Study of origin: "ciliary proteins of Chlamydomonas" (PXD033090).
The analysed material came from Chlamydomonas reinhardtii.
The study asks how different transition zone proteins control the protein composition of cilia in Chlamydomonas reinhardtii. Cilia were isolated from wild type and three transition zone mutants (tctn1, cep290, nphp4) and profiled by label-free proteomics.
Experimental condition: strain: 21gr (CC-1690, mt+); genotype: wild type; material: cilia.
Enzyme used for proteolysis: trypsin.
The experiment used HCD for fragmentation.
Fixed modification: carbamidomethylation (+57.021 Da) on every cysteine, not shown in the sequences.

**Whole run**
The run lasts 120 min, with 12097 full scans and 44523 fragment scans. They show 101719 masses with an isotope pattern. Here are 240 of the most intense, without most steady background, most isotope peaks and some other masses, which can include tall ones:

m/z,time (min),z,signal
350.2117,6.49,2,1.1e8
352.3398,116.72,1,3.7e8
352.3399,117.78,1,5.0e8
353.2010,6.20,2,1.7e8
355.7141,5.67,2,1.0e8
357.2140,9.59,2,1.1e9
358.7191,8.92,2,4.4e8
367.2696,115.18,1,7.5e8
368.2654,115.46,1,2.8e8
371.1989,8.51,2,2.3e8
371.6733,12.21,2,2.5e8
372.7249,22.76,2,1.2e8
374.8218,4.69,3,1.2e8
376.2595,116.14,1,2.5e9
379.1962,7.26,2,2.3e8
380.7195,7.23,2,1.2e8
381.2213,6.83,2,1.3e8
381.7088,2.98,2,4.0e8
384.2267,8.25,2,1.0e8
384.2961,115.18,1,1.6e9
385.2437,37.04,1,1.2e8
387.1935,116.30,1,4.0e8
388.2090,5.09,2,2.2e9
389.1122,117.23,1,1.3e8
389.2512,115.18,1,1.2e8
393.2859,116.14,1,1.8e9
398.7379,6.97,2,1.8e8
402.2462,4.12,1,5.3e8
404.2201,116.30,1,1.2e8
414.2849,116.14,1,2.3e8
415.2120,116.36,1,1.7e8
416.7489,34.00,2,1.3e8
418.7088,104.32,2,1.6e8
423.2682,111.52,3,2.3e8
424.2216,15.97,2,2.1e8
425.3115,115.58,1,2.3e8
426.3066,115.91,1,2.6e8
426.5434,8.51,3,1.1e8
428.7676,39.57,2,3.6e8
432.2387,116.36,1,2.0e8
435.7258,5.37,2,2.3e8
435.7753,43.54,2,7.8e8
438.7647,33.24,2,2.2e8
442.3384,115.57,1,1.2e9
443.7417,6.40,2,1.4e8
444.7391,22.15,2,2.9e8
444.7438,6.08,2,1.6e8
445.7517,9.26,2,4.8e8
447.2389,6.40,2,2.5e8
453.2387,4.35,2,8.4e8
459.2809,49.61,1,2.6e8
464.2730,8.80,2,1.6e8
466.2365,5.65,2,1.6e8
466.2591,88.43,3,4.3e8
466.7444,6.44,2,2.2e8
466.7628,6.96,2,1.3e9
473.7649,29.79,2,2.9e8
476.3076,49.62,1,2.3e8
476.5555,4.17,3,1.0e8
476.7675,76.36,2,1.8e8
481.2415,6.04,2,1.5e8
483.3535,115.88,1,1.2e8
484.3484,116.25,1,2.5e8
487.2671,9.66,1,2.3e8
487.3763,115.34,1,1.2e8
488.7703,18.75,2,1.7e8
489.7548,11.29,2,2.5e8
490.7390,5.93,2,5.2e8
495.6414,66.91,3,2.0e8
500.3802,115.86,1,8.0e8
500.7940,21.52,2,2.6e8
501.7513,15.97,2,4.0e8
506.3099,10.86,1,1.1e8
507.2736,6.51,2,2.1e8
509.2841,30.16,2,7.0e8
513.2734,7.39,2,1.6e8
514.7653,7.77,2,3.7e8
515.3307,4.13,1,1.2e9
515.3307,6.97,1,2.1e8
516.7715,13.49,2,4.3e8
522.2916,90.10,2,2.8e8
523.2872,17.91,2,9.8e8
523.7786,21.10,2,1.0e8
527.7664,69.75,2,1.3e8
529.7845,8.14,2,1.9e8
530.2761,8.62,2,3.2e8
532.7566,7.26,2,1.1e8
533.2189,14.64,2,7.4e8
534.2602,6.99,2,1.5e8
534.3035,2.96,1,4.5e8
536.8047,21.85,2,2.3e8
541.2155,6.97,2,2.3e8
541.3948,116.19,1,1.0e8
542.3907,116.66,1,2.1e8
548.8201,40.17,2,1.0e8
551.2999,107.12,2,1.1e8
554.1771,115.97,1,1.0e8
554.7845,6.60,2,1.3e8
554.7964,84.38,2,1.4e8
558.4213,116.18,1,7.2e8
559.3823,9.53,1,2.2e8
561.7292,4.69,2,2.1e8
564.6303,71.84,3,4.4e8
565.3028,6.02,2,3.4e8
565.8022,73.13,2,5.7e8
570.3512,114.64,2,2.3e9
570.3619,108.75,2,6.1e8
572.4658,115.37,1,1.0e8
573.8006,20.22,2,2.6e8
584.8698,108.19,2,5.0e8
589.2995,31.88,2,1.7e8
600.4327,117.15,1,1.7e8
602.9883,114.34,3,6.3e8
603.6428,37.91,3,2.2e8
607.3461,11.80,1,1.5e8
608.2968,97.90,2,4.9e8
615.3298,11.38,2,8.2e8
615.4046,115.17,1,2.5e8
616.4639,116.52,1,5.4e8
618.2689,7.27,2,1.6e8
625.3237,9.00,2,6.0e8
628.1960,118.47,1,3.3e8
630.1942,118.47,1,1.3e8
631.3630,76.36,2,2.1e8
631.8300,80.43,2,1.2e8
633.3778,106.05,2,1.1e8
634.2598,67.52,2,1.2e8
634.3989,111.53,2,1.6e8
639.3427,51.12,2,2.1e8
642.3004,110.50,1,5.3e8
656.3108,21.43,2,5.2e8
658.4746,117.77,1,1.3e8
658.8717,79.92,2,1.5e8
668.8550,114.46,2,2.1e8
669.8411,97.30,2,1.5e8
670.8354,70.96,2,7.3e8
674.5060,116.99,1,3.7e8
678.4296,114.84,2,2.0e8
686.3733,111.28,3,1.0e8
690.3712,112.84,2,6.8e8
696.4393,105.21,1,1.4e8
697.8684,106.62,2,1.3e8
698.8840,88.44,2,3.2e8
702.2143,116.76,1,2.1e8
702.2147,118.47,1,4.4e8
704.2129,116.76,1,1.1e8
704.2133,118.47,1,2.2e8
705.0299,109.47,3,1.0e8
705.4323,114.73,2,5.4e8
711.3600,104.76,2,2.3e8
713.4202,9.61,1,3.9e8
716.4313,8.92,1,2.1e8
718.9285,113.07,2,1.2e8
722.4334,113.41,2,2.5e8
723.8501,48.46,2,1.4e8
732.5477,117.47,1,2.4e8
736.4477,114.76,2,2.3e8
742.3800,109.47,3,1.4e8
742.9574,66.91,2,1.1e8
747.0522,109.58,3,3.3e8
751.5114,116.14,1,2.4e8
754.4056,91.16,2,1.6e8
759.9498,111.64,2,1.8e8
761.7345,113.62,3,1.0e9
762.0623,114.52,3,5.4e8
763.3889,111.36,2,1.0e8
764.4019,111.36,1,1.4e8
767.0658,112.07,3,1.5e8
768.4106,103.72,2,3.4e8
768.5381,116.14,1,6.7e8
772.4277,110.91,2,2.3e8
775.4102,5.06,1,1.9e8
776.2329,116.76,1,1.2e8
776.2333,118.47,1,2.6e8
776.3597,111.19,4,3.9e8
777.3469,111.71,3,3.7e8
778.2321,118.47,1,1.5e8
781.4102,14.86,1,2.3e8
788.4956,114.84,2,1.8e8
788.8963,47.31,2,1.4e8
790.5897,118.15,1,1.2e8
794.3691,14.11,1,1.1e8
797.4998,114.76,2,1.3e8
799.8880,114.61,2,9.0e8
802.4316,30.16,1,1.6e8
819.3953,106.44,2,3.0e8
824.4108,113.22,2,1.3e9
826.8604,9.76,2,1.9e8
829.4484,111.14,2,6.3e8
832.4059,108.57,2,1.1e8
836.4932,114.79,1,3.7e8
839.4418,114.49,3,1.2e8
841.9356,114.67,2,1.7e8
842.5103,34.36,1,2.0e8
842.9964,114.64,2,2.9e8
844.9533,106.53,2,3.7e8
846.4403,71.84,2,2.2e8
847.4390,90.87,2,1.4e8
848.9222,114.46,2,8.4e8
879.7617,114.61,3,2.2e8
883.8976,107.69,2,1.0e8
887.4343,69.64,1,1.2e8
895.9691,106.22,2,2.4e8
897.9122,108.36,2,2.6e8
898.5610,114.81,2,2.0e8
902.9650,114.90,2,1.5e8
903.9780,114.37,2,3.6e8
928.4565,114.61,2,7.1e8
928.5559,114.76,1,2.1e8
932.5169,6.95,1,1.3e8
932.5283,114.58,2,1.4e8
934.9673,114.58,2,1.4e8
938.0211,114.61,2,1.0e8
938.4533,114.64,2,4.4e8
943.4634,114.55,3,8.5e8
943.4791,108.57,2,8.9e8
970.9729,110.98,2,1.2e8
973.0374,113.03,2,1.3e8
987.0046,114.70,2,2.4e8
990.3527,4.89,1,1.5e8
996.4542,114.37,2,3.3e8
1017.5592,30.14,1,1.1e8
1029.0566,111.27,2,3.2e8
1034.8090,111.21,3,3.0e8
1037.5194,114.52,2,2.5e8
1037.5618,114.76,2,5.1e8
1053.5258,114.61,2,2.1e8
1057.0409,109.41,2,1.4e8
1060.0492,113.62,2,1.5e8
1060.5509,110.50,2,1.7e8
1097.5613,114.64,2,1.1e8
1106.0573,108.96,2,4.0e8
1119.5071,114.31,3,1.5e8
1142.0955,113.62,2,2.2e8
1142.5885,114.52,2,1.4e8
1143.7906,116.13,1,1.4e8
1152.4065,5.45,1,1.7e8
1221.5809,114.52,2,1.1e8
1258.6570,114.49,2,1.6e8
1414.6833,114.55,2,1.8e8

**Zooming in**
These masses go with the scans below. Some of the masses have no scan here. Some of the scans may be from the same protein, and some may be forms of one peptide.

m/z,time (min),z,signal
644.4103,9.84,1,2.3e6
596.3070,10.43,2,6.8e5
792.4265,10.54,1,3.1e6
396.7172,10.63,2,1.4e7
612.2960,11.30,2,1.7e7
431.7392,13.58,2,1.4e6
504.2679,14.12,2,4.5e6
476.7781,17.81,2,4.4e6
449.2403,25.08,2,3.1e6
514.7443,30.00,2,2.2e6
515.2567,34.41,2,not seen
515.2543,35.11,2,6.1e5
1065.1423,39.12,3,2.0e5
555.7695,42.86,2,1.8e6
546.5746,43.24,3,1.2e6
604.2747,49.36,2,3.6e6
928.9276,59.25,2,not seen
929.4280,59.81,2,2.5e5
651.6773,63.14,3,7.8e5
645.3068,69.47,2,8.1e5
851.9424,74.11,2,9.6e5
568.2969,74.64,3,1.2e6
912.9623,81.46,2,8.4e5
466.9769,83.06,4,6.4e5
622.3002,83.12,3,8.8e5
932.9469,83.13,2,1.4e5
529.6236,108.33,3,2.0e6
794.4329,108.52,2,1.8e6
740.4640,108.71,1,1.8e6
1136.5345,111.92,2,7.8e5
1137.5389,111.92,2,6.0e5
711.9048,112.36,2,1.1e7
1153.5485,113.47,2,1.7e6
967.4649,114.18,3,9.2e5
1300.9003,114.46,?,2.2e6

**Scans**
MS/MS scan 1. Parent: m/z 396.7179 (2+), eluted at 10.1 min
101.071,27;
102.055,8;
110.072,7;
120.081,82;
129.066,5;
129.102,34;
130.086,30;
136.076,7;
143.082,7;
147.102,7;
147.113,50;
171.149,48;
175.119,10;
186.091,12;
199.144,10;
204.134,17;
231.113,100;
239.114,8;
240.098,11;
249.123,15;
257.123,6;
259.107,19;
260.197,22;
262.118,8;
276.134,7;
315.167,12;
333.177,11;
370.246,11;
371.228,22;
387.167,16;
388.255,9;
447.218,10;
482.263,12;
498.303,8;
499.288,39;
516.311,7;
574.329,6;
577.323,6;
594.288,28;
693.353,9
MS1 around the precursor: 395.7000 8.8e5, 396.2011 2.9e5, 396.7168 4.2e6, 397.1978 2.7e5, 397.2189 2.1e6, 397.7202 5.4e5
Explained peaks: 147.113 (y1) | 204.134 (y2) | 333.177 (y3) | 447.218 (y4) | 594.288 (y5) | 693.353 (y6) | 199.144 (b2) | 129.102 (y1-H2O) | 130.086 (y1-NH3) | 315.167 (y3-H2O) | 171.149 (a2) | 262.118 (int FN) | 102.055 (imm E) | 120.081 (imm F)
Ranked matches:
- VVFNEGK [confident]
Protein: Uncharacterized protein (CHLRE_07g342200v5, A8ITN7)

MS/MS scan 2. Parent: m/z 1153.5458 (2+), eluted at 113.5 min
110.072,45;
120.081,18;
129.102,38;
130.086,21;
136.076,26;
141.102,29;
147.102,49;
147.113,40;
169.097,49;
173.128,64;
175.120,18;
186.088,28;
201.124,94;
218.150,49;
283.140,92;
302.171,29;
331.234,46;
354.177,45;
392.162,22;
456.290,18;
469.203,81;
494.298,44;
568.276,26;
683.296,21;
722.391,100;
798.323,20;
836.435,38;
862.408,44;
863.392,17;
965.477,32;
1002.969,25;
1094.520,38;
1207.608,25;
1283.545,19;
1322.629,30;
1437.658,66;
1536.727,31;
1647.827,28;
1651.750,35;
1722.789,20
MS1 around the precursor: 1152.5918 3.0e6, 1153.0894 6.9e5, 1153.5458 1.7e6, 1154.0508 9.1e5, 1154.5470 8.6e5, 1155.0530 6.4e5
Explained peaks: -
Ranked matches: no confident match

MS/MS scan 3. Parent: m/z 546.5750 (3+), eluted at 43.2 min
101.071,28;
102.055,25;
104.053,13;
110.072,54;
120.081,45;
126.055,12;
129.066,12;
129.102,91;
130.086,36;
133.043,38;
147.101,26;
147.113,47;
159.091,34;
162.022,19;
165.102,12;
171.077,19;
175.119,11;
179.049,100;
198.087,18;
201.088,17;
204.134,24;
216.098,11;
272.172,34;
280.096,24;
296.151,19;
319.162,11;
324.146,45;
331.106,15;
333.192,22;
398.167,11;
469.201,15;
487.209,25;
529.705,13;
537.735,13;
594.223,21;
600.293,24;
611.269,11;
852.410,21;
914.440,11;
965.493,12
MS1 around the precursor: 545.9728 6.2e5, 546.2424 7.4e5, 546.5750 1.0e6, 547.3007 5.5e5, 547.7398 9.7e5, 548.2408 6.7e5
Explained peaks: 147.113 (y1) | 333.192 (y2) | 914.440 (y7) | 537.735 (y8++) | 611.269 (y9++) | 216.098 (b2) | 129.102 (y1-H2O) | 130.086 (y1-NH3) | 198.087 (b2-H2O) | 398.167 (b4-H2O) | 529.705 (b9-H2O++) | 594.223 (b10-H2O++) | 101.071 (a1) | 102.055 (imm E) | 110.072 (imm H) | 120.081 (imm F) | 133.043 (imm C(cam)) | 159.091 (imm W)
Ranked matches:
- QSAEFCSEHEVWK as its M+1 isotope [confident]
Protein: Uncharacterized protein (CHLRE_07g342200v5, A8ITN7)

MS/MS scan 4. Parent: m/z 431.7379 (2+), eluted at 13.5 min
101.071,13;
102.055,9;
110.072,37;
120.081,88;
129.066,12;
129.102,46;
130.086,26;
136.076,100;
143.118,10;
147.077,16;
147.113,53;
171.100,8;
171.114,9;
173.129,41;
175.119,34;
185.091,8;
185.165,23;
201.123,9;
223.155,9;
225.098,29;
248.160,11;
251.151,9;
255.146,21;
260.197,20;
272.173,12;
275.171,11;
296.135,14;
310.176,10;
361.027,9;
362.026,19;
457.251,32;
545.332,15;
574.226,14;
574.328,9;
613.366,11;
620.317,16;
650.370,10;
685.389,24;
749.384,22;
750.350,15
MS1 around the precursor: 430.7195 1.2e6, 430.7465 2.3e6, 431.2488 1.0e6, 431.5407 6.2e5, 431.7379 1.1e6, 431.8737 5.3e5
Explained peaks: 147.113 (y1) | 260.197 (y2) | 545.332 (y5) | 749.384 (y7) | 171.114 (b2) | 129.102 (y1-H2O) | 130.086 (y1-NH3) | 685.389 (y7-CH4SO) | 143.118 (a2) | 102.055 (imm E)
Ranked matches:
- LGM(ox)GEVIK [confident]
Protein: peptidylprolyl isomerase (CHLRE_13g586300v5, A8HUK0)

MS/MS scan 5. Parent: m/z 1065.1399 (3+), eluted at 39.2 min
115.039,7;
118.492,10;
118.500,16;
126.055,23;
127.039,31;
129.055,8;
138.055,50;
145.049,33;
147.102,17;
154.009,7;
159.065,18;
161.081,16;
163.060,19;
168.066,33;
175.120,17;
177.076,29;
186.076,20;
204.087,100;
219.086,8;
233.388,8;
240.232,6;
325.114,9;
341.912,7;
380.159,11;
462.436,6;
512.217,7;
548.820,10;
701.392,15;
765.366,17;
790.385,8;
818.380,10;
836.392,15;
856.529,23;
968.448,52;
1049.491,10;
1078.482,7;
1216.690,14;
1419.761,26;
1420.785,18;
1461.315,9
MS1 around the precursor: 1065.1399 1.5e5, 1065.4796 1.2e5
Explained peaks: -
Ranked matches: no reliable match

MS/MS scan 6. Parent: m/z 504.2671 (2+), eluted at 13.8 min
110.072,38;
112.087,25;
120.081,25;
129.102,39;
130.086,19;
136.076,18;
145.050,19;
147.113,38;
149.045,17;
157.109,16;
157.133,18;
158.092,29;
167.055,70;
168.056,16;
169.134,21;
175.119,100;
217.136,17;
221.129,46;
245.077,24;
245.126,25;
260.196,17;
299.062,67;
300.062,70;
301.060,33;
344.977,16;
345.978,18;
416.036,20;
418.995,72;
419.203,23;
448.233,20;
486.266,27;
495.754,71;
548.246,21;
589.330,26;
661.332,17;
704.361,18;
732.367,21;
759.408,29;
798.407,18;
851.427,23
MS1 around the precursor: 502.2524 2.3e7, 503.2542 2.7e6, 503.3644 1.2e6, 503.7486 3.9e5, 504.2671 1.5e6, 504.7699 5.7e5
Explained peaks: 175.119 (y1) | 589.330 (y5) | 704.361 (y6) | 851.427 (y7) | 419.203 (b3) | 548.246 (b4) | 661.332 (b5) | 732.367 (b6) | 157.109 (y1-H2O) | 158.092 (y1-NH3) | 495.754 (p-NH3++) | 112.087 (imm R-NH3) | 120.081 (imm F)
Ranked matches:
- RFDELATR [confident]
Protein: Uncharacterized protein (CHLRE_07g342200v5, A8ITN7)

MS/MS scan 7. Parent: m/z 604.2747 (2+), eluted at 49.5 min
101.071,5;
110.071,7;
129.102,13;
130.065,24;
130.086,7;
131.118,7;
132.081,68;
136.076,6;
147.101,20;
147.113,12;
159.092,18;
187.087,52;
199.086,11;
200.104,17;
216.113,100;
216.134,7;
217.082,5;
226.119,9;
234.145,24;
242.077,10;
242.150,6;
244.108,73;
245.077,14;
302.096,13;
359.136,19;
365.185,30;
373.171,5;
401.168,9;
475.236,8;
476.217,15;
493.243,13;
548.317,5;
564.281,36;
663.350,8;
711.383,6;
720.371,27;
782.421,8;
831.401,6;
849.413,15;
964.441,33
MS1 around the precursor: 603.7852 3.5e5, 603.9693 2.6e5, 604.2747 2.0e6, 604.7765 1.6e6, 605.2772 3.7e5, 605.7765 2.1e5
Explained peaks: 147.113 (y1) | 234.145 (y2) | 365.185 (y3) | 493.243 (y4) | 564.281 (y5) | 663.350 (y6) | 720.371 (y7) | 849.413 (y8) | 964.441 (y9) | 244.108 (b2) | 359.136 (b3) | 129.102 (y1-H2O) | 130.086 (y1-NH3) | 216.134 (y2-H2O) | 475.236 (y4-H2O) | 476.217 (y4-NH3) | 831.401 (y8-H2O) | 216.113 (a2) | 200.104 (int AQ) | 217.082 (int DE-CO) | 245.077 (int DE) | 302.096 (int DEG) | 401.168 (int DEGV) | 101.071 (imm Q) | 159.092 (imm W)
Ranked matches:
- GWDEGVAQMSK [confident]
Protein: peptidylprolyl isomerase (CHLRE_13g586300v5, A8HUK0)

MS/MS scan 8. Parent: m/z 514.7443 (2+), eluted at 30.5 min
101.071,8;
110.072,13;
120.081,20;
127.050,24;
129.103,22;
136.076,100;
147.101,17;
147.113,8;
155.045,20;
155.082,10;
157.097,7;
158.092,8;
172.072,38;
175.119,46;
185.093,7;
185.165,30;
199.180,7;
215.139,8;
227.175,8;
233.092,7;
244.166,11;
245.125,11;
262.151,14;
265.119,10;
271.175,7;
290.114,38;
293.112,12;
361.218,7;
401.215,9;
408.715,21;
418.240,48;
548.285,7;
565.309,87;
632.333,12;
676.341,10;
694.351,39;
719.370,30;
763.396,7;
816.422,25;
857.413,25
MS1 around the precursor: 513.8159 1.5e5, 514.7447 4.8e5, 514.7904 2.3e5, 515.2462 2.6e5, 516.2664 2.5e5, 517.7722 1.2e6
Explained peaks: 175.119 (y1) | 262.151 (y2) | 361.218 (y3) | 418.240 (y4) | 565.309 (y5) | 694.351 (y6) | 857.413 (y7) | 172.072 (b2) | 158.092 (y1-NH3) | 245.125 (y2-NH3) | 401.215 (y4-NH3) | 548.285 (y5-NH3) | 676.341 (y6-H2O) | 155.045 (b2-NH3) | 129.103 (int GV-CO) | 157.097 (int GV) | 265.119 (int YE-CO) | 293.112 (int YE) | 120.081 (imm F) | 136.076 (imm Y)
Ranked matches:
- GNYEFGVSR [confident]
Protein: Uncharacterized protein (CHLRE_07g342200v5, A8ITN7)

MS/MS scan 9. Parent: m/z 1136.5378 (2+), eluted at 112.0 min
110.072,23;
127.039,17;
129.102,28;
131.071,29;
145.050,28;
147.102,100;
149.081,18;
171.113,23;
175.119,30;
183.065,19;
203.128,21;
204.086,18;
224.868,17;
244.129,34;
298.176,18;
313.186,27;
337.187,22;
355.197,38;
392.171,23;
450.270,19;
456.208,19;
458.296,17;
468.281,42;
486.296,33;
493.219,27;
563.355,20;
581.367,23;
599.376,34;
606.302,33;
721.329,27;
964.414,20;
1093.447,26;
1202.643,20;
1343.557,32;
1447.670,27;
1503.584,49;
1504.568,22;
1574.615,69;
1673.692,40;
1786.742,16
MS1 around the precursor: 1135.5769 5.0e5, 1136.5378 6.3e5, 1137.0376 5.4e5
Explained peaks: 175.119 (y1) | 392.171 (y3) | 493.219 (y4) | 606.302 (y5) | 721.329 (y6) | 964.414 (y8) | 1093.447 (y9) | 1343.557 (y11) | 1503.584 (y12) | 1574.615 (y13) | 1673.692 (y14) | 171.113 (b2) | 486.296 (b5) | 599.376 (b6) | 355.197 (b4-H2O) | 468.281 (b5-H2O) | 581.367 (b6-H2O) | 458.296 (a5)
Ranked matches:
- AVTTLLVACSYEQDDLTGCR [confident]
Protein: Uncharacterized protein (CHLRE_07g342200v5, A8ITN7)

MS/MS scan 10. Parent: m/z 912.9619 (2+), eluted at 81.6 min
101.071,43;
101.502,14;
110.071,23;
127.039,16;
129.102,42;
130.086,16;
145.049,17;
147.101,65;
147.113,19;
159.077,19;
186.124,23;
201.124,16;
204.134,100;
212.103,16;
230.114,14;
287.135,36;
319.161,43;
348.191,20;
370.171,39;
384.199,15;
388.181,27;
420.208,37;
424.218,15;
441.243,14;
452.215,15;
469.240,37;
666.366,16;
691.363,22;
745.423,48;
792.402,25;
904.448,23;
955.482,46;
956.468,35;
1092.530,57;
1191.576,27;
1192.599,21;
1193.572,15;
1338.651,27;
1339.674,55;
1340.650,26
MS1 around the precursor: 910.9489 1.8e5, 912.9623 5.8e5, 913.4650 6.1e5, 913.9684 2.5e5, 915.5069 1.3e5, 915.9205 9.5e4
Explained peaks: 147.113 (y1) | 204.134 (y2) | 319.161 (y3) | 420.208 (y4) | 691.363 (y7) | 792.402 (y8) | 955.482 (y9) | 1092.530 (y10) | 1338.651 (y12) | 159.077 (b2) | 287.135 (b3) | 388.181 (b4) | 1191.576 (b11) | 129.102 (y1-H2O) | 130.086 (y1-NH3) | 186.124 (y2-H2O) | 370.171 (b4-H2O) | 469.240 (b5-H2O) | 904.448 (p-NH3++) | 201.124 (int TV) | 212.103 (int QT-H2O) | 230.114 (int QT) | 348.191 (int TVF) | 101.071 (imm Q) | 110.071 (imm H)
Ranked matches:
- TGQTVFVHYTGTLTDGK [confident]
Protein: peptidylprolyl isomerase (CHLRE_13g586300v5, A8HUK0)

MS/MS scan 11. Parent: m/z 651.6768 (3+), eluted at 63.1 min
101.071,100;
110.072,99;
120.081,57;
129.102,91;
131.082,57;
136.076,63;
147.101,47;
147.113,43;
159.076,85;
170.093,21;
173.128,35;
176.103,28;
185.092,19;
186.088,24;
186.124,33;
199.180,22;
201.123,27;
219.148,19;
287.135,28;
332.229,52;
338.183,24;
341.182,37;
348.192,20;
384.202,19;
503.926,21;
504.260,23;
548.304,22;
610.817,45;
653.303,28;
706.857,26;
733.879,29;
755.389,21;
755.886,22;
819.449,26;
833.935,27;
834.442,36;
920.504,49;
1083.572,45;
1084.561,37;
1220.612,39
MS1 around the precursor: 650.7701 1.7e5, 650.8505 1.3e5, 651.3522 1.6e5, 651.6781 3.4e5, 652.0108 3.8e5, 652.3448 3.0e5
Compared with scan 10, the neutral mass is about 128.10 Da heavier. The peaks in common include that scan's b2, b3 and y1. Moved by the same mass: scan 10's y2 to 332.229 (y3 here), y4 to 548.304 (y5 here), y7 to 819.449 (y8 here), y8 to 920.504 (y9 here), y9 to 1083.572 (y10 here).
Explained peaks: 147.113 (y1) | 332.229 (y3) | 548.304 (y5) | 819.449 (y8) | 920.504 (y9) | 1083.572 (y10) | 610.817 (y11++) | 733.879 (y13++) | 159.076 (b2) | 287.135 (b3) | 129.102 (y1-H2O) | 131.082 (a2) | 173.128 (int TV-CO) | 186.088 (int GQ) | 186.124 (int GK) | 201.123 (int TV) | 348.192 (int TVF) | 384.202 (int FVH) | 101.071 (imm Q) | 110.072 (imm H) | 120.081 (imm F) | 136.076 (imm Y)
Ranked matches:
- TGQTVFVHYTGTLTDGKK [confident]
Protein: peptidylprolyl isomerase (CHLRE_13g586300v5, A8HUK0)

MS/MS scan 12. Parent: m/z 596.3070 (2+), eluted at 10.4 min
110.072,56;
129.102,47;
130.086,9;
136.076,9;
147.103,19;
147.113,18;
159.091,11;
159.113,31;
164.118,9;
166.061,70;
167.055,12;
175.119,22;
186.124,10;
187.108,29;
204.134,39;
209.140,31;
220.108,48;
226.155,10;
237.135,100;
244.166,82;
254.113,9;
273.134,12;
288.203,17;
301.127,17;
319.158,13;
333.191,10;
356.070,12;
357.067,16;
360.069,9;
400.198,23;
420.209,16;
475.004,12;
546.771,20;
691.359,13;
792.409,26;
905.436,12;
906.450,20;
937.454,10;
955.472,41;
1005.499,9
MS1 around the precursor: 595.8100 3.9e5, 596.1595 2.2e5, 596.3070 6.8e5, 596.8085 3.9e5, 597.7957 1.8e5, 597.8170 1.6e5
Against scan 10, this peptide measures about 633.31 Da lighter. The peaks in common include that scan's y1, y2, y3, y4, y7, y8 and y9.
Explained peaks: 147.113 (y1) | 204.134 (y2) | 319.158 (y3) | 420.209 (y4) | 691.359 (y7) | 792.409 (y8) | 955.472 (y9) | 546.771 (y10++) | 237.135 (b2) | 400.198 (b3) | 129.102 (y1-H2O) | 130.086 (y1-NH3) | 186.124 (y2-H2O) | 187.108 (y2-NH3) | 937.454 (y9-H2O) | 209.140 (a2) | 273.134 (int HY-CO) | 301.127 (int HY) | 110.072 (imm H) | 136.076 (imm Y)
Ranked matches:
- VHYTGTLTDGK [confident]
Protein: peptidylprolyl isomerase (CHLRE_13g586300v5, A8HUK0)

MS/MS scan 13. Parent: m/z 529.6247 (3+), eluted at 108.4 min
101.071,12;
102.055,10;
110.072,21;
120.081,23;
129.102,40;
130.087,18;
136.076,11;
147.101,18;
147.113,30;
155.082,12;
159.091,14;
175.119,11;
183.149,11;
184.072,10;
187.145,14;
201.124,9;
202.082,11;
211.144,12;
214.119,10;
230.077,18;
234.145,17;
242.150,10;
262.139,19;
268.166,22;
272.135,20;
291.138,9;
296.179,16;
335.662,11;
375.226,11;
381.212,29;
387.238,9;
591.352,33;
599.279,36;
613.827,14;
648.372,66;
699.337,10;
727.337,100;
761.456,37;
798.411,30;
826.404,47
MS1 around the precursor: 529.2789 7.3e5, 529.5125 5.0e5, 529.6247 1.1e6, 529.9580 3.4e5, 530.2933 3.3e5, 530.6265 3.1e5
Explained peaks: 147.113 (y1) | 234.145 (y2) | 381.212 (y3) | 591.352 (y5) | 296.179 (y5++) | 648.372 (y6) | 761.456 (y7) | 272.135 (b2) | 599.279 (b5) | 335.662 (b6++) | 727.337 (b7) | 826.404 (b8) | 129.102 (y1-H2O) | 130.087 (y1-NH3) | 291.138 (b5-H2O++) | 798.411 (a8) | 155.082 (int GP) | 183.149 (int PL-CO) | 211.144 (int PL) | 268.166 (int LGP) | 102.055 (imm E) | 120.081 (imm F)
Ranked matches:
- RDPTEAGVLGPLFSK [confident]
Protein: AAA+ ATPase domain-containing protein (CHLRE_11g476050v5, A0A2K3D8D3)

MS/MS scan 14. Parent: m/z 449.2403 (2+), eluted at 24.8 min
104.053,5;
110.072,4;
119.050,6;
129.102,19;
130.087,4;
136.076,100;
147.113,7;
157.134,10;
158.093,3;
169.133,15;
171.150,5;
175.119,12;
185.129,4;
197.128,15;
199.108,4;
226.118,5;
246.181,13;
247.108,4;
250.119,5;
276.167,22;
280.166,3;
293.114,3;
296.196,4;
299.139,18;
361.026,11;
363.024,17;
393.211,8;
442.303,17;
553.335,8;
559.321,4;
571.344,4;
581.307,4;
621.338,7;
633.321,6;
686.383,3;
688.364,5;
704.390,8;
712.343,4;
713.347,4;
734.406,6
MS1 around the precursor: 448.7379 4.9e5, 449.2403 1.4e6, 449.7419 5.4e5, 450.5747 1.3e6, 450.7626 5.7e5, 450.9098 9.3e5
Explained peaks: 147.113 (y1) | 246.181 (y2) | 442.303 (y4) | 571.344 (y5) | 734.406 (y6) | 129.102 (y1-H2O) | 130.087 (y1-NH3) | 553.335 (y5-H2O) | 299.139 (a2) | 169.133 (int PV-CO) | 197.128 (int PV) | 293.114 (int YE) | 296.196 (int PVV) | 136.076 (imm Y)
Ranked matches:
- YYEPVVK [confident]
Protein: Uncharacterized protein (CHLRE_07g342200v5, A8ITN7)

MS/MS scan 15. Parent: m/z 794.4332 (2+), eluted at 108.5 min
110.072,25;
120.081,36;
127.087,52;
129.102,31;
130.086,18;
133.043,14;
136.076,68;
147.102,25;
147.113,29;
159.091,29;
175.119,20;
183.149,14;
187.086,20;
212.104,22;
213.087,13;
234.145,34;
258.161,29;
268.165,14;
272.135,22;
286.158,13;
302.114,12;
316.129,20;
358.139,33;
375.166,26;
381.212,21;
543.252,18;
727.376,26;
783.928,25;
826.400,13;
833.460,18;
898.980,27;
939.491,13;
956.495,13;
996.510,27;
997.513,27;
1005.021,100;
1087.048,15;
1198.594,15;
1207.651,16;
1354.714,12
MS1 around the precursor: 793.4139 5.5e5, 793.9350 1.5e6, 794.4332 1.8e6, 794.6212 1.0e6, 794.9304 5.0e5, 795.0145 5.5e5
Explained peaks: 147.113 (y1) | 234.145 (y2) | 381.212 (y3) | 272.135 (b2) | 826.400 (b8) | 939.491 (b9) | 996.510 (b10) | 129.102 (y1-H2O) | 130.086 (y1-NH3) | 268.165 (int LGP) | 120.081 (imm F) | 997.513 (b10 13C)
Ranked matches:
- RDPTEAGVLGPLFSK as its M+1 isotope [confident]
Protein: AAA+ ATPase domain-containing protein (CHLRE_11g476050v5, A0A2K3D8D3)

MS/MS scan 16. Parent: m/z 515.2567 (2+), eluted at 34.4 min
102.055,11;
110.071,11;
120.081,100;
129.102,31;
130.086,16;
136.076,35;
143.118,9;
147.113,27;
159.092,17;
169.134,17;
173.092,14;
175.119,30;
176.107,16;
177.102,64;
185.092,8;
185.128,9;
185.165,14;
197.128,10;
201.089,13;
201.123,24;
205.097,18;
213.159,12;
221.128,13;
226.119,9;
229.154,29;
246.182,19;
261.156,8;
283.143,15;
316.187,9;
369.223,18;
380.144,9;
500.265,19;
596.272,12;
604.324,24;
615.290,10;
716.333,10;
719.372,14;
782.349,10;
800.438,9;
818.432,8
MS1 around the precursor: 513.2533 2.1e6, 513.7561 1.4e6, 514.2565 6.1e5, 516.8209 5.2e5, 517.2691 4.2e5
Explained peaks: 175.119 (y1) | 369.223 (y3) | 500.265 (y4) | 615.290 (y5) | 716.333 (y6) | 201.089 (b2) | 102.055 (a1) | 173.092 (a2)
Ranked matches:
- EALTDMPPR [confident]
Protein: Uncharacterized protein (CHLRE_07g342200v5, A8ITN7)

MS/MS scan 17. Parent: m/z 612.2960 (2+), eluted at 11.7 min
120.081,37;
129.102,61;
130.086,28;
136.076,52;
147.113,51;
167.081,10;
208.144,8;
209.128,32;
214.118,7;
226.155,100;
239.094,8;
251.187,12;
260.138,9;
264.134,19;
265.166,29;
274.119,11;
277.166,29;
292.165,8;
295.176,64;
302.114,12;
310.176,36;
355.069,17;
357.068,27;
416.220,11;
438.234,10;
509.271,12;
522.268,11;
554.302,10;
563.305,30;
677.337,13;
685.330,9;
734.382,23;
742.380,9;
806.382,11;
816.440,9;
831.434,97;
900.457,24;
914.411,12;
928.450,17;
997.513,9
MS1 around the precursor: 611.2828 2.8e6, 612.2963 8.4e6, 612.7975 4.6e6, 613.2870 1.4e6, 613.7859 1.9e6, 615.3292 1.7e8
Explained peaks: 147.113 (y1) | 310.176 (y2) | 438.234 (y4) | 914.411 (b10) | 129.102 (y1-H2O) | 130.086 (y1-NH3) | 292.165 (y2-H2O) | 136.076 (imm Y)
Ranked matches:
- RPADM(ox)AAGGAYK [leaning]
Protein: SBP-type domain-containing protein (CHLRE_07g345050v5, A0A2K3DKY1), if the peptide is right

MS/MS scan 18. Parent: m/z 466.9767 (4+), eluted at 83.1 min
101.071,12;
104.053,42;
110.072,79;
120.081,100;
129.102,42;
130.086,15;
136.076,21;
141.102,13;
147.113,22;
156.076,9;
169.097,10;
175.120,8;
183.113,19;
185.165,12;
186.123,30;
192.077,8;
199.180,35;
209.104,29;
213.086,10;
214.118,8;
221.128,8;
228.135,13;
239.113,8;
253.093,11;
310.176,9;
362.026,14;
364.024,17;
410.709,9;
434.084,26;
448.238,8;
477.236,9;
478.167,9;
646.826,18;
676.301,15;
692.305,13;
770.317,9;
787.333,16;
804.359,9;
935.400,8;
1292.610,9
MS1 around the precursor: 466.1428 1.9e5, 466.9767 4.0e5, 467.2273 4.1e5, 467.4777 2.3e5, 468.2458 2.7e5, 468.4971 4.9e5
Explained peaks: 147.113 (y1) | 310.176 (y2) | 676.301 (y5) | 804.359 (y6) | 935.400 (y7) | 228.135 (b2) | 129.102 (y1-H2O) | 130.086 (y1-NH3) | 787.333 (y6-NH3) | 186.123 (int NV-CO) | 209.104 (int AH) | 214.118 (int NV) | 239.113 (int HT) | 101.071 (imm Q) | 104.053 (imm M) | 110.072 (imm H) | 120.081 (imm F) | 136.076 (imm Y)
Ranked matches:
- LNVAHTFFMQDNHYK [fairly confident]
Protein: Uncharacterized protein (CHLRE_07g342200v5, A8ITN7)

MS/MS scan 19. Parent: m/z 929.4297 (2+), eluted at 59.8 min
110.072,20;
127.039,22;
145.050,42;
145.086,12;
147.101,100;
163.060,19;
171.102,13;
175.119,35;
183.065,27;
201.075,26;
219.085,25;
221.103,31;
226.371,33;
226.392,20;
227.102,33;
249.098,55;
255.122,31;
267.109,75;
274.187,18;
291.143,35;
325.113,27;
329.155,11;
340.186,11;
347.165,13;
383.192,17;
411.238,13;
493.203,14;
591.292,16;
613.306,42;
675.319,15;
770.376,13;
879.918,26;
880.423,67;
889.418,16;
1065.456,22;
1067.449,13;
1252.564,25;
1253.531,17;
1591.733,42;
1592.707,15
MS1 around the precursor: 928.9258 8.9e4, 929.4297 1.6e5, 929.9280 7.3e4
Explained peaks: 175.119 (y1) | 274.187 (y2) | 591.292 (y5) | 1065.456 (y10) | 267.109 (b2) | 493.203 (b4) | 249.098 (b2-H2O) | 340.186 (int PEL) | 110.072 (imm H)
Ranked matches:
- EHPELSVGSNTDGMEVR as its M+1 isotope [fairly confident]
Protein: Uncharacterized protein (CHLRE_07g342200v5, A8ITN7)

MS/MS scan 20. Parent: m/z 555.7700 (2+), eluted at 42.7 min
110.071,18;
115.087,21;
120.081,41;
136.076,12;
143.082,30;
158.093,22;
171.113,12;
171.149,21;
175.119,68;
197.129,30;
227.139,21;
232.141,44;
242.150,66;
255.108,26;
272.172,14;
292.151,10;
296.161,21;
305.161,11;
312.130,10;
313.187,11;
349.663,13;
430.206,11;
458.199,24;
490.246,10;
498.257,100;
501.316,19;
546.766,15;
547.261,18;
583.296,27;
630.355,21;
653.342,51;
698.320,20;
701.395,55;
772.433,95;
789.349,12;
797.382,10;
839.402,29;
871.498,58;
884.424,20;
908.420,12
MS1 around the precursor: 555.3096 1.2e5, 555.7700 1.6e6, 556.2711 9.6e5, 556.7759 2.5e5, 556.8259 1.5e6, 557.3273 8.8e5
Explained peaks: 175.119 (y1) | 653.342 (y5) | 839.402 (y7) | 498.257 (y8++) | 458.199 (b4) | 789.349 (b7) | 158.093 (y1-NH3) | 305.161 (y2-NH3) | 255.108 (b2-NH3) | 312.130 (b3-NH3) | 430.206 (a4) | 546.766 (p-H2O++) | 547.261 (p-NH3++) | 120.081 (imm F)
Ranked matches:
- DRGEPFSFR [confident]
Protein: peptidylprolyl isomerase (CHLRE_13g586300v5, A8HUK0)

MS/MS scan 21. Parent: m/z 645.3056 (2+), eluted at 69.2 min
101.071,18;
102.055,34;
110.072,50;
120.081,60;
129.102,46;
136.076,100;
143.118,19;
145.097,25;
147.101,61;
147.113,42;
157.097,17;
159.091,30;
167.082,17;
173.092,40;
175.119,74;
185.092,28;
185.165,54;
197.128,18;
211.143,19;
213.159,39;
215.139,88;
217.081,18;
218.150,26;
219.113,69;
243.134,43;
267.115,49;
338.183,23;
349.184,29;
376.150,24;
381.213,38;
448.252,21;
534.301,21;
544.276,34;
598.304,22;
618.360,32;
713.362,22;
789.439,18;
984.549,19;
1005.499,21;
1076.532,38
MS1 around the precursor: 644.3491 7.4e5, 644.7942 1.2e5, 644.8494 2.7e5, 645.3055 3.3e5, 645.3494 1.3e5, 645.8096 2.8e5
Explained peaks: 147.113 (y1) | 218.150 (y2) | 381.213 (y3) | 544.276 (y4) | 243.134 (b2) | 129.102 (y1-H2O) | 215.139 (a2) | 102.055 (imm E) | 136.076 (imm Y) | 159.091 (imm W)
Ranked matches:
- LETDTWYYAK [confident]
Protein: Uncharacterized protein (CHLRE_07g342200v5, A8ITN7)

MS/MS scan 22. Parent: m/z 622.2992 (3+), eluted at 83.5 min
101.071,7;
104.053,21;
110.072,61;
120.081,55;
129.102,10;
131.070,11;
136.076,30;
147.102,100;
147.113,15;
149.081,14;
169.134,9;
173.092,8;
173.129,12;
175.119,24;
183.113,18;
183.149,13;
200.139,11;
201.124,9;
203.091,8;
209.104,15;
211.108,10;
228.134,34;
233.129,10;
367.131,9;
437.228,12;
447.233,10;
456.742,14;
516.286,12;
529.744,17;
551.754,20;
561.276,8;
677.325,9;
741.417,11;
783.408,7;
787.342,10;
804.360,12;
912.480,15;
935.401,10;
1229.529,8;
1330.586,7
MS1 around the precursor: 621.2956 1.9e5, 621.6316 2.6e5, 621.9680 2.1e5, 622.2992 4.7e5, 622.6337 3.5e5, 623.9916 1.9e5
Same neutral mass as scan 18, at another charge and at about the same time. Shared peaks include scan 18's b2, y1, y6 and y7.
Explained peaks: 147.113 (y1) | 447.233 (y3) | 561.276 (y4) | 804.360 (y6) | 935.401 (y7) | 1229.529 (y9) | 1330.586 (y10) | 228.134 (b2) | 783.408 (b7) | 129.102 (y1-H2O) | 787.342 (y6-NH3) | 211.108 (b2-NH3) | 912.480 (b8-H2O) | 456.742 (b8-H2O++) | 200.139 (a2) | 209.104 (int AH) | 101.071 (imm Q) | 104.053 (imm M) | 110.072 (imm H) | 120.081 (imm F) | 136.076 (imm Y)
Ranked matches:
- LNVAHTFFMQDNHYK [confident]
Protein: Uncharacterized protein (CHLRE_07g342200v5, A8ITN7)

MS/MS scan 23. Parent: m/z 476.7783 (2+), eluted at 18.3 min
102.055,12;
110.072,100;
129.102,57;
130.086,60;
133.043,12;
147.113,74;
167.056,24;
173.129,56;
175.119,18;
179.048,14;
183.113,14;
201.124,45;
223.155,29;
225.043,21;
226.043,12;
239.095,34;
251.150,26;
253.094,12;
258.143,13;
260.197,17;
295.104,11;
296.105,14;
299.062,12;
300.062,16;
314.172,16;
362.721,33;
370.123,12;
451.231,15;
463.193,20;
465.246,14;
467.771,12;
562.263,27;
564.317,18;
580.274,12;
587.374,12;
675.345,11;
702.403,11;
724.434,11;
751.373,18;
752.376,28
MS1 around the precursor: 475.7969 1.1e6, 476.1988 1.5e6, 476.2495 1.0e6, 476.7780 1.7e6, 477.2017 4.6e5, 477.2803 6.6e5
Explained peaks: 147.113 (y1) | 260.197 (y2) | 587.374 (y5) | 724.434 (y6) | 362.721 (y6++) | 580.274 (b5) | 129.102 (y1-H2O) | 130.086 (y1-NH3) | 463.193 (b4-H2O) | 562.263 (b5-H2O) | 675.345 (b6-H2O) | 102.055 (a1) | 201.124 (a2) | 467.771 (p-H2O++) | 253.094 (int HD) | 451.231 (int VHDV) | 465.246 (int HDVL) | 110.072 (imm H)
Ranked matches:
- EVHDVLLK [fairly confident]
- HLAEIIEK [doubtful]
The fragments do not clearly separate these candidates.

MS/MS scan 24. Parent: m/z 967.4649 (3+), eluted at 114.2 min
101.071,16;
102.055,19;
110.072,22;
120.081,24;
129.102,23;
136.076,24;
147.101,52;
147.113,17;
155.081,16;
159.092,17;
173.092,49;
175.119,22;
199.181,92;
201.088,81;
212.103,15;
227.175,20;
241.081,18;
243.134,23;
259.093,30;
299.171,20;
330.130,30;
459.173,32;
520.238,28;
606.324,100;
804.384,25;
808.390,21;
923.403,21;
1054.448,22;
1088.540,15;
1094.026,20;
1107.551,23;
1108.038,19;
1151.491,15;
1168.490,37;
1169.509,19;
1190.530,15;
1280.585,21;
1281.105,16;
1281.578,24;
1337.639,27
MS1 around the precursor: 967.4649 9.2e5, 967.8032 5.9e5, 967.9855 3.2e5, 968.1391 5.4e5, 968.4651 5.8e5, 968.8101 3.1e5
Explained peaks: 147.113 (y1) | 606.324 (y6) | 808.390 (y8) | 923.403 (y9) | 1054.448 (y10) | 1168.490 (y11) | 1281.578 (y12) | 1107.551 (y21++) | 201.088 (b2) | 330.130 (b3) | 459.173 (b4) | 129.102 (y1-H2O) | 173.092 (a2) | 199.181 (int LI-CO) | 227.175 (int LI) | 241.081 (int EE-H2O) | 243.134 (int EL) | 259.093 (int EE) | 102.055 (imm E) | 110.072 (imm H) | 120.081 (imm F)
Ranked matches:
- AEEELDPVTLHNSALINMDSDPTGGFK [fairly confident]
Protein: Uncharacterized protein (CHLRE_07g342200v5, A8ITN7)

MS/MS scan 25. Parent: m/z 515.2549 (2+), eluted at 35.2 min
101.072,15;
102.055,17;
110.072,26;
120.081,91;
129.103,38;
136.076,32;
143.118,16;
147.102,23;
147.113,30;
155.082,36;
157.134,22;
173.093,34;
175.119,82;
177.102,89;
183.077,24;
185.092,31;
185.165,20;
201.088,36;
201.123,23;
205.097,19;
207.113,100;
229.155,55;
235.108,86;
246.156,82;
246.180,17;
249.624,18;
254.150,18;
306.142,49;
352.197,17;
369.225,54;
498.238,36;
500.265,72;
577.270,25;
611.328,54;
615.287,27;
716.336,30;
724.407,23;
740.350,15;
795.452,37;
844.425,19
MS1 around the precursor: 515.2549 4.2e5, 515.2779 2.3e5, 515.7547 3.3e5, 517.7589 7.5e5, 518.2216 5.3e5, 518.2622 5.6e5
The same precursor as scan 16. The peaks in common include scan 16's b2, y1, y3, y4, y5 and y6.
Explained peaks: 175.119 (y1) | 369.225 (y3) | 500.265 (y4) | 615.287 (y5) | 716.336 (y6) | 201.088 (b2) | 352.197 (y3-NH3) | 183.077 (b2-H2O) | 102.055 (a1) | 173.093 (a2)
Ranked matches:
- EALTDMPPR [confident]
Protein: Uncharacterized protein (CHLRE_07g342200v5, A8ITN7)

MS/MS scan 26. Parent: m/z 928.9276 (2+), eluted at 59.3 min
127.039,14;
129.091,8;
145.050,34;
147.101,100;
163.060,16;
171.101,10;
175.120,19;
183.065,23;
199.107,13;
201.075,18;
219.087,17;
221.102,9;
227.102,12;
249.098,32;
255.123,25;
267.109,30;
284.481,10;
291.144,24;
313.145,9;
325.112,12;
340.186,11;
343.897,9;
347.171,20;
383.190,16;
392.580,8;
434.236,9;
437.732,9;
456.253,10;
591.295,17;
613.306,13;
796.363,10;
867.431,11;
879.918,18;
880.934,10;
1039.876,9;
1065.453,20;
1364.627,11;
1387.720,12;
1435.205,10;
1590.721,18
Explained peaks: 175.120 (y1) | 591.295 (y5) | 1065.453 (y10) | 1364.627 (y13) | 1590.721 (y15) | 267.109 (b2) | 249.098 (b2-H2O) | 340.186 (int PEL)
Ranked matches:
- EHPELSVGSNTDGMEVR [fairly confident]
Protein: Uncharacterized protein (CHLRE_07g342200v5, A8ITN7)

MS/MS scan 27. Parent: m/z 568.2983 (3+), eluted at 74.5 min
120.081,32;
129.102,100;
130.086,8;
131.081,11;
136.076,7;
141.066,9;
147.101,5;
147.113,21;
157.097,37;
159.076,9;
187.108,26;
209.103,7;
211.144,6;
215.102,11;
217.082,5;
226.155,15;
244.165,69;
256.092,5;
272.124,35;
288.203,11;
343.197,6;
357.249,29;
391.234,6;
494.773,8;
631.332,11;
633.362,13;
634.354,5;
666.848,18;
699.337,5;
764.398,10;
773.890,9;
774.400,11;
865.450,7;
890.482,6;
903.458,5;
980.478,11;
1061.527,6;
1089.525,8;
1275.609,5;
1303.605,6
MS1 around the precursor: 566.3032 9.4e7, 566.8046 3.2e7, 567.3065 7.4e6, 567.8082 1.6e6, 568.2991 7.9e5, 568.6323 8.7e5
Explained peaks: 147.113 (y1) | 244.165 (y2) | 391.234 (y3) | 634.354 (y6) | 903.458 (y9) | 631.332 (y12++) | 666.848 (y13++) | 773.890 (y15++) | 157.097 (b2) | 272.124 (b3) | 130.086 (y1-NH3) | 226.155 (y2-H2O) | 129.102 (a2) | 187.108 (int VS) | 215.102 (int VD) | 120.081 (imm F)
Ranked matches:
- GVDVATTRPGDGVSFPK [confident]
Protein: peptidylprolyl isomerase (CHLRE_13g586300v5, A8HUK0)

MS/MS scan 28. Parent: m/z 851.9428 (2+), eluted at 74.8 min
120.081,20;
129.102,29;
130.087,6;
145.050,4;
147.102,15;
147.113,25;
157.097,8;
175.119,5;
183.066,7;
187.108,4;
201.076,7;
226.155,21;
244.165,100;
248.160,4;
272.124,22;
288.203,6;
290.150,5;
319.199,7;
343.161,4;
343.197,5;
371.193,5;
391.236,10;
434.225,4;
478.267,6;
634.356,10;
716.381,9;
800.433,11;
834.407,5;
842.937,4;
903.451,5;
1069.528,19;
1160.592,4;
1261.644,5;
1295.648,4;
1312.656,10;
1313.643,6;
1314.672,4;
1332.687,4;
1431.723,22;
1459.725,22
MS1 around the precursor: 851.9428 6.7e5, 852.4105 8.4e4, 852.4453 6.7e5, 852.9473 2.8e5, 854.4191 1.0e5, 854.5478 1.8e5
The same neutral mass as scan 27, in a different charge state and at about the same time. The peaks in common include that scan's b2, b3, y1, y2, y3, y6 and y9.
Explained peaks: 147.113 (y1) | 244.165 (y2) | 391.236 (y3) | 478.267 (y4) | 634.356 (y6) | 903.451 (y9) | 1160.592 (y11) | 1261.644 (y12) | 1332.687 (y13) | 716.381 (y14++) | 157.097 (b2) | 272.124 (b3) | 371.193 (b4) | 800.433 (b8) | 1069.528 (b11) | 1312.656 (b14) | 1459.725 (b15) | 130.087 (y1-NH3) | 226.155 (y2-H2O) | 1314.672 (y13-H2O) | 1295.648 (b14-NH3) | 129.102 (a2) | 343.197 (a4) | 1431.723 (a15) | 842.937 (p-H2O++) | 187.108 (int VS) | 120.081 (imm F)
Ranked matches:
- GVDVATTRPGDGVSFPK [confident]
Protein: peptidylprolyl isomerase (CHLRE_13g586300v5, A8HUK0)

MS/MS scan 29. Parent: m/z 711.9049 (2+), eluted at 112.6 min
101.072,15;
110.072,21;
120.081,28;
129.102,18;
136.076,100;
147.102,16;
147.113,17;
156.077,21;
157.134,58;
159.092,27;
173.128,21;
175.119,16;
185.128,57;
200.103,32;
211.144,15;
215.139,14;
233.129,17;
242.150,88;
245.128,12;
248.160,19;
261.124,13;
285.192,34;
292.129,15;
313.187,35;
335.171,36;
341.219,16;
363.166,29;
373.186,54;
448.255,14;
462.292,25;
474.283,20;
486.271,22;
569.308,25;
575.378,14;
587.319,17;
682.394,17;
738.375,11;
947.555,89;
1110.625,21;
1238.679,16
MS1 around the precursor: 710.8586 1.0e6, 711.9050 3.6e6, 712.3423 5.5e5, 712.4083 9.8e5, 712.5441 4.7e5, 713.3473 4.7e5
Explained peaks: 147.113 (y1) | 248.160 (y2) | 462.292 (y4) | 575.378 (y5) | 947.555 (y8) | 474.283 (y8++) | 1110.625 (y9) | 1238.679 (y11) | 185.128 (b2) | 242.150 (b3) | 313.187 (b4) | 129.102 (y1-H2O) | 157.134 (a2) | 285.192 (a4) | 200.103 (int AGA) | 215.139 (int IT) | 233.129 (int YP-CO) | 245.128 (int PF) | 261.124 (int YP) | 292.129 (int GAY) | 363.166 (int AGAY) | 373.186 (int PFQ) | 486.271 (int PFQI) | 587.319 (int PFQIT) | 101.072 (imm Q) | 120.081 (imm F) | 136.076 (imm Y)
Ranked matches:
- IAGAYPFQITITK [confident]
Protein: AAA+ ATPase domain-containing protein (CHLRE_11g476050v5, A0A2K3D8D3)

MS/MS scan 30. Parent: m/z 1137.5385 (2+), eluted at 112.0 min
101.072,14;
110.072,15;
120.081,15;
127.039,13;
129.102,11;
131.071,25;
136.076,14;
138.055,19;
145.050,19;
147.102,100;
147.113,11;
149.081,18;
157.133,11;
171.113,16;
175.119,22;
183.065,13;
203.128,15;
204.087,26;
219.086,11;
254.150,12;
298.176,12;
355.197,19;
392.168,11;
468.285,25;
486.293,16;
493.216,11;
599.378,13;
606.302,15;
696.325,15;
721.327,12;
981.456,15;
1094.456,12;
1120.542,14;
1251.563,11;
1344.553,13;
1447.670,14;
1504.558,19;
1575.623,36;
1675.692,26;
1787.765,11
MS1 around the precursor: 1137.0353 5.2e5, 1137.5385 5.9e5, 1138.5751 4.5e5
Explained peaks: 175.119 (y1) | 392.168 (y3) | 493.216 (y4) | 606.302 (y5) | 721.327 (y6) | 1094.456 (y9) | 1344.553 (y11) | 1504.558 (y12) | 1575.623 (y13) | 1787.765 (y15) | 171.113 (b2) | 486.293 (b5) | 599.378 (b6) | 254.150 (b3-H2O) | 355.197 (b4-H2O) | 468.285 (b5-H2O) | 136.076 (imm Y)
Ranked matches:
- AVTTLLVACSYEQ(deam)DDLTGCR as its M+1 isotope [fairly confident]
Protein: Uncharacterized protein (CHLRE_07g342200v5, A8ITN7)

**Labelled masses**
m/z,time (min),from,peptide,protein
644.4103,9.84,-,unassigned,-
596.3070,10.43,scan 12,VHYTGTLTDGK,peptidylprolyl isomerase (A8HUK0)
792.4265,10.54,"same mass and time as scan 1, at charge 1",VVFNEGK,Uncharacterized protein (A8ITN7)
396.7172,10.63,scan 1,VVFNEGK,Uncharacterized protein (A8ITN7)
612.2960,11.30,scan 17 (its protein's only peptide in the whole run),RPADM(ox)AAGGAYK (uncertain),"SBP-type domain-containing protein (A0A2K3DKY1), if the peptide is right (rests on one peptide)"
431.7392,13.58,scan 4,LGM(ox)GEVIK,peptidylprolyl isomerase (A8HUK0)
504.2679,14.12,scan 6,RFDELATR,Uncharacterized protein (A8ITN7)
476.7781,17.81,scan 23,EVHDVLLK,-
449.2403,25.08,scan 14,YYEPVVK,Uncharacterized protein (A8ITN7)
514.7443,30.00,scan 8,GNYEFGVSR,Uncharacterized protein (A8ITN7)
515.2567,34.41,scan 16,EALTDMPPR,Uncharacterized protein (A8ITN7)
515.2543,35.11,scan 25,EALTDMPPR,Uncharacterized protein (A8ITN7)
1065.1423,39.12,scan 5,unassigned,-
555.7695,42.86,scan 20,DRGEPFSFR,peptidylprolyl isomerase (A8HUK0)
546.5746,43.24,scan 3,QSAEFCSEHEVWK as its M+1 isotope,Uncharacterized protein (A8ITN7)
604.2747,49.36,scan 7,GWDEGVAQMSK,peptidylprolyl isomerase (A8HUK0)
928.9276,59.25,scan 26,EHPELSVGSNTDGMEVR,Uncharacterized protein (A8ITN7)
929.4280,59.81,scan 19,EHPELSVGSNTDGMEVR as its M+1 isotope,Uncharacterized protein (A8ITN7)
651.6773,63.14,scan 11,TGQTVFVHYTGTLTDGKK,peptidylprolyl isomerase (A8HUK0)
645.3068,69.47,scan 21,LETDTWYYAK,Uncharacterized protein (A8ITN7)
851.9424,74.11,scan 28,GVDVATTRPGDGVSFPK,peptidylprolyl isomerase (A8HUK0)
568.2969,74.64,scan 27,GVDVATTRPGDGVSFPK,peptidylprolyl isomerase (A8HUK0)
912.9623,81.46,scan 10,TGQTVFVHYTGTLTDGK,peptidylprolyl isomerase (A8HUK0)
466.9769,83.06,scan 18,LNVAHTFFMQDNHYK,Uncharacterized protein (A8ITN7)
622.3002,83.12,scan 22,LNVAHTFFMQDNHYK,Uncharacterized protein (A8ITN7)
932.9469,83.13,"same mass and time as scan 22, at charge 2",LNVAHTFFMQDNHYK,Uncharacterized protein (A8ITN7)
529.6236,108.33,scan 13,RDPTEAGVLGPLFSK,AAA+ ATPase domain-containing protein (A0A2K3D8D3)
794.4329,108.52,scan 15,RDPTEAGVLGPLFSK as its M+1 isotope,AAA+ ATPase domain-containing protein (A0A2K3D8D3)
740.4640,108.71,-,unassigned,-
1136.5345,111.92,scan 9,AVTTLLVACSYEQDDLTGCR,Uncharacterized protein (A8ITN7)
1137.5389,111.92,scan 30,AVTTLLVACSYEQ(deam)DDLTGCR as its M+1 isotope,Uncharacterized protein (A8ITN7)
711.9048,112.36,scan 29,IAGAYPFQITITK,AAA+ ATPase domain-containing protein (A0A2K3D8D3)
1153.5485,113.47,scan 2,unassigned,-
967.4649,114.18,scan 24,AEEELDPVTLHNSALINMDSDPTGGFK,Uncharacterized protein (A8ITN7)
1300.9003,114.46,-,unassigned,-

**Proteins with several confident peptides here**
- Scans 1, 3, 6, 8, 9, 14, 16, 18, 19, 21, 22, 24, 25, 26 and 30: 11 peptides of Uncharacterized protein (CHLRE_07g342200v5, A8ITN7). These scans cover residues 113-132, 210-226, 261-296, 369-376, 440-467, 472-478, 549-557, 569-578 and 619-625 of its 647 residues.
- Scans 4, 7, 10, 11, 12, 20, 27 and 28: 7 peptides of peptidylprolyl isomerase (CHLRE_13g586300v5, A8HUK0). These scans cover residues 2-36 and 42-69 of its 108 residues.
- Scans 13, 15 and 29: 2 peptides of AAA+ ATPase domain-containing protein (CHLRE_11g476050v5, A0A2K3D8D3). These scans cover residues 761-775 and 1329-1341 of its 3000 residues.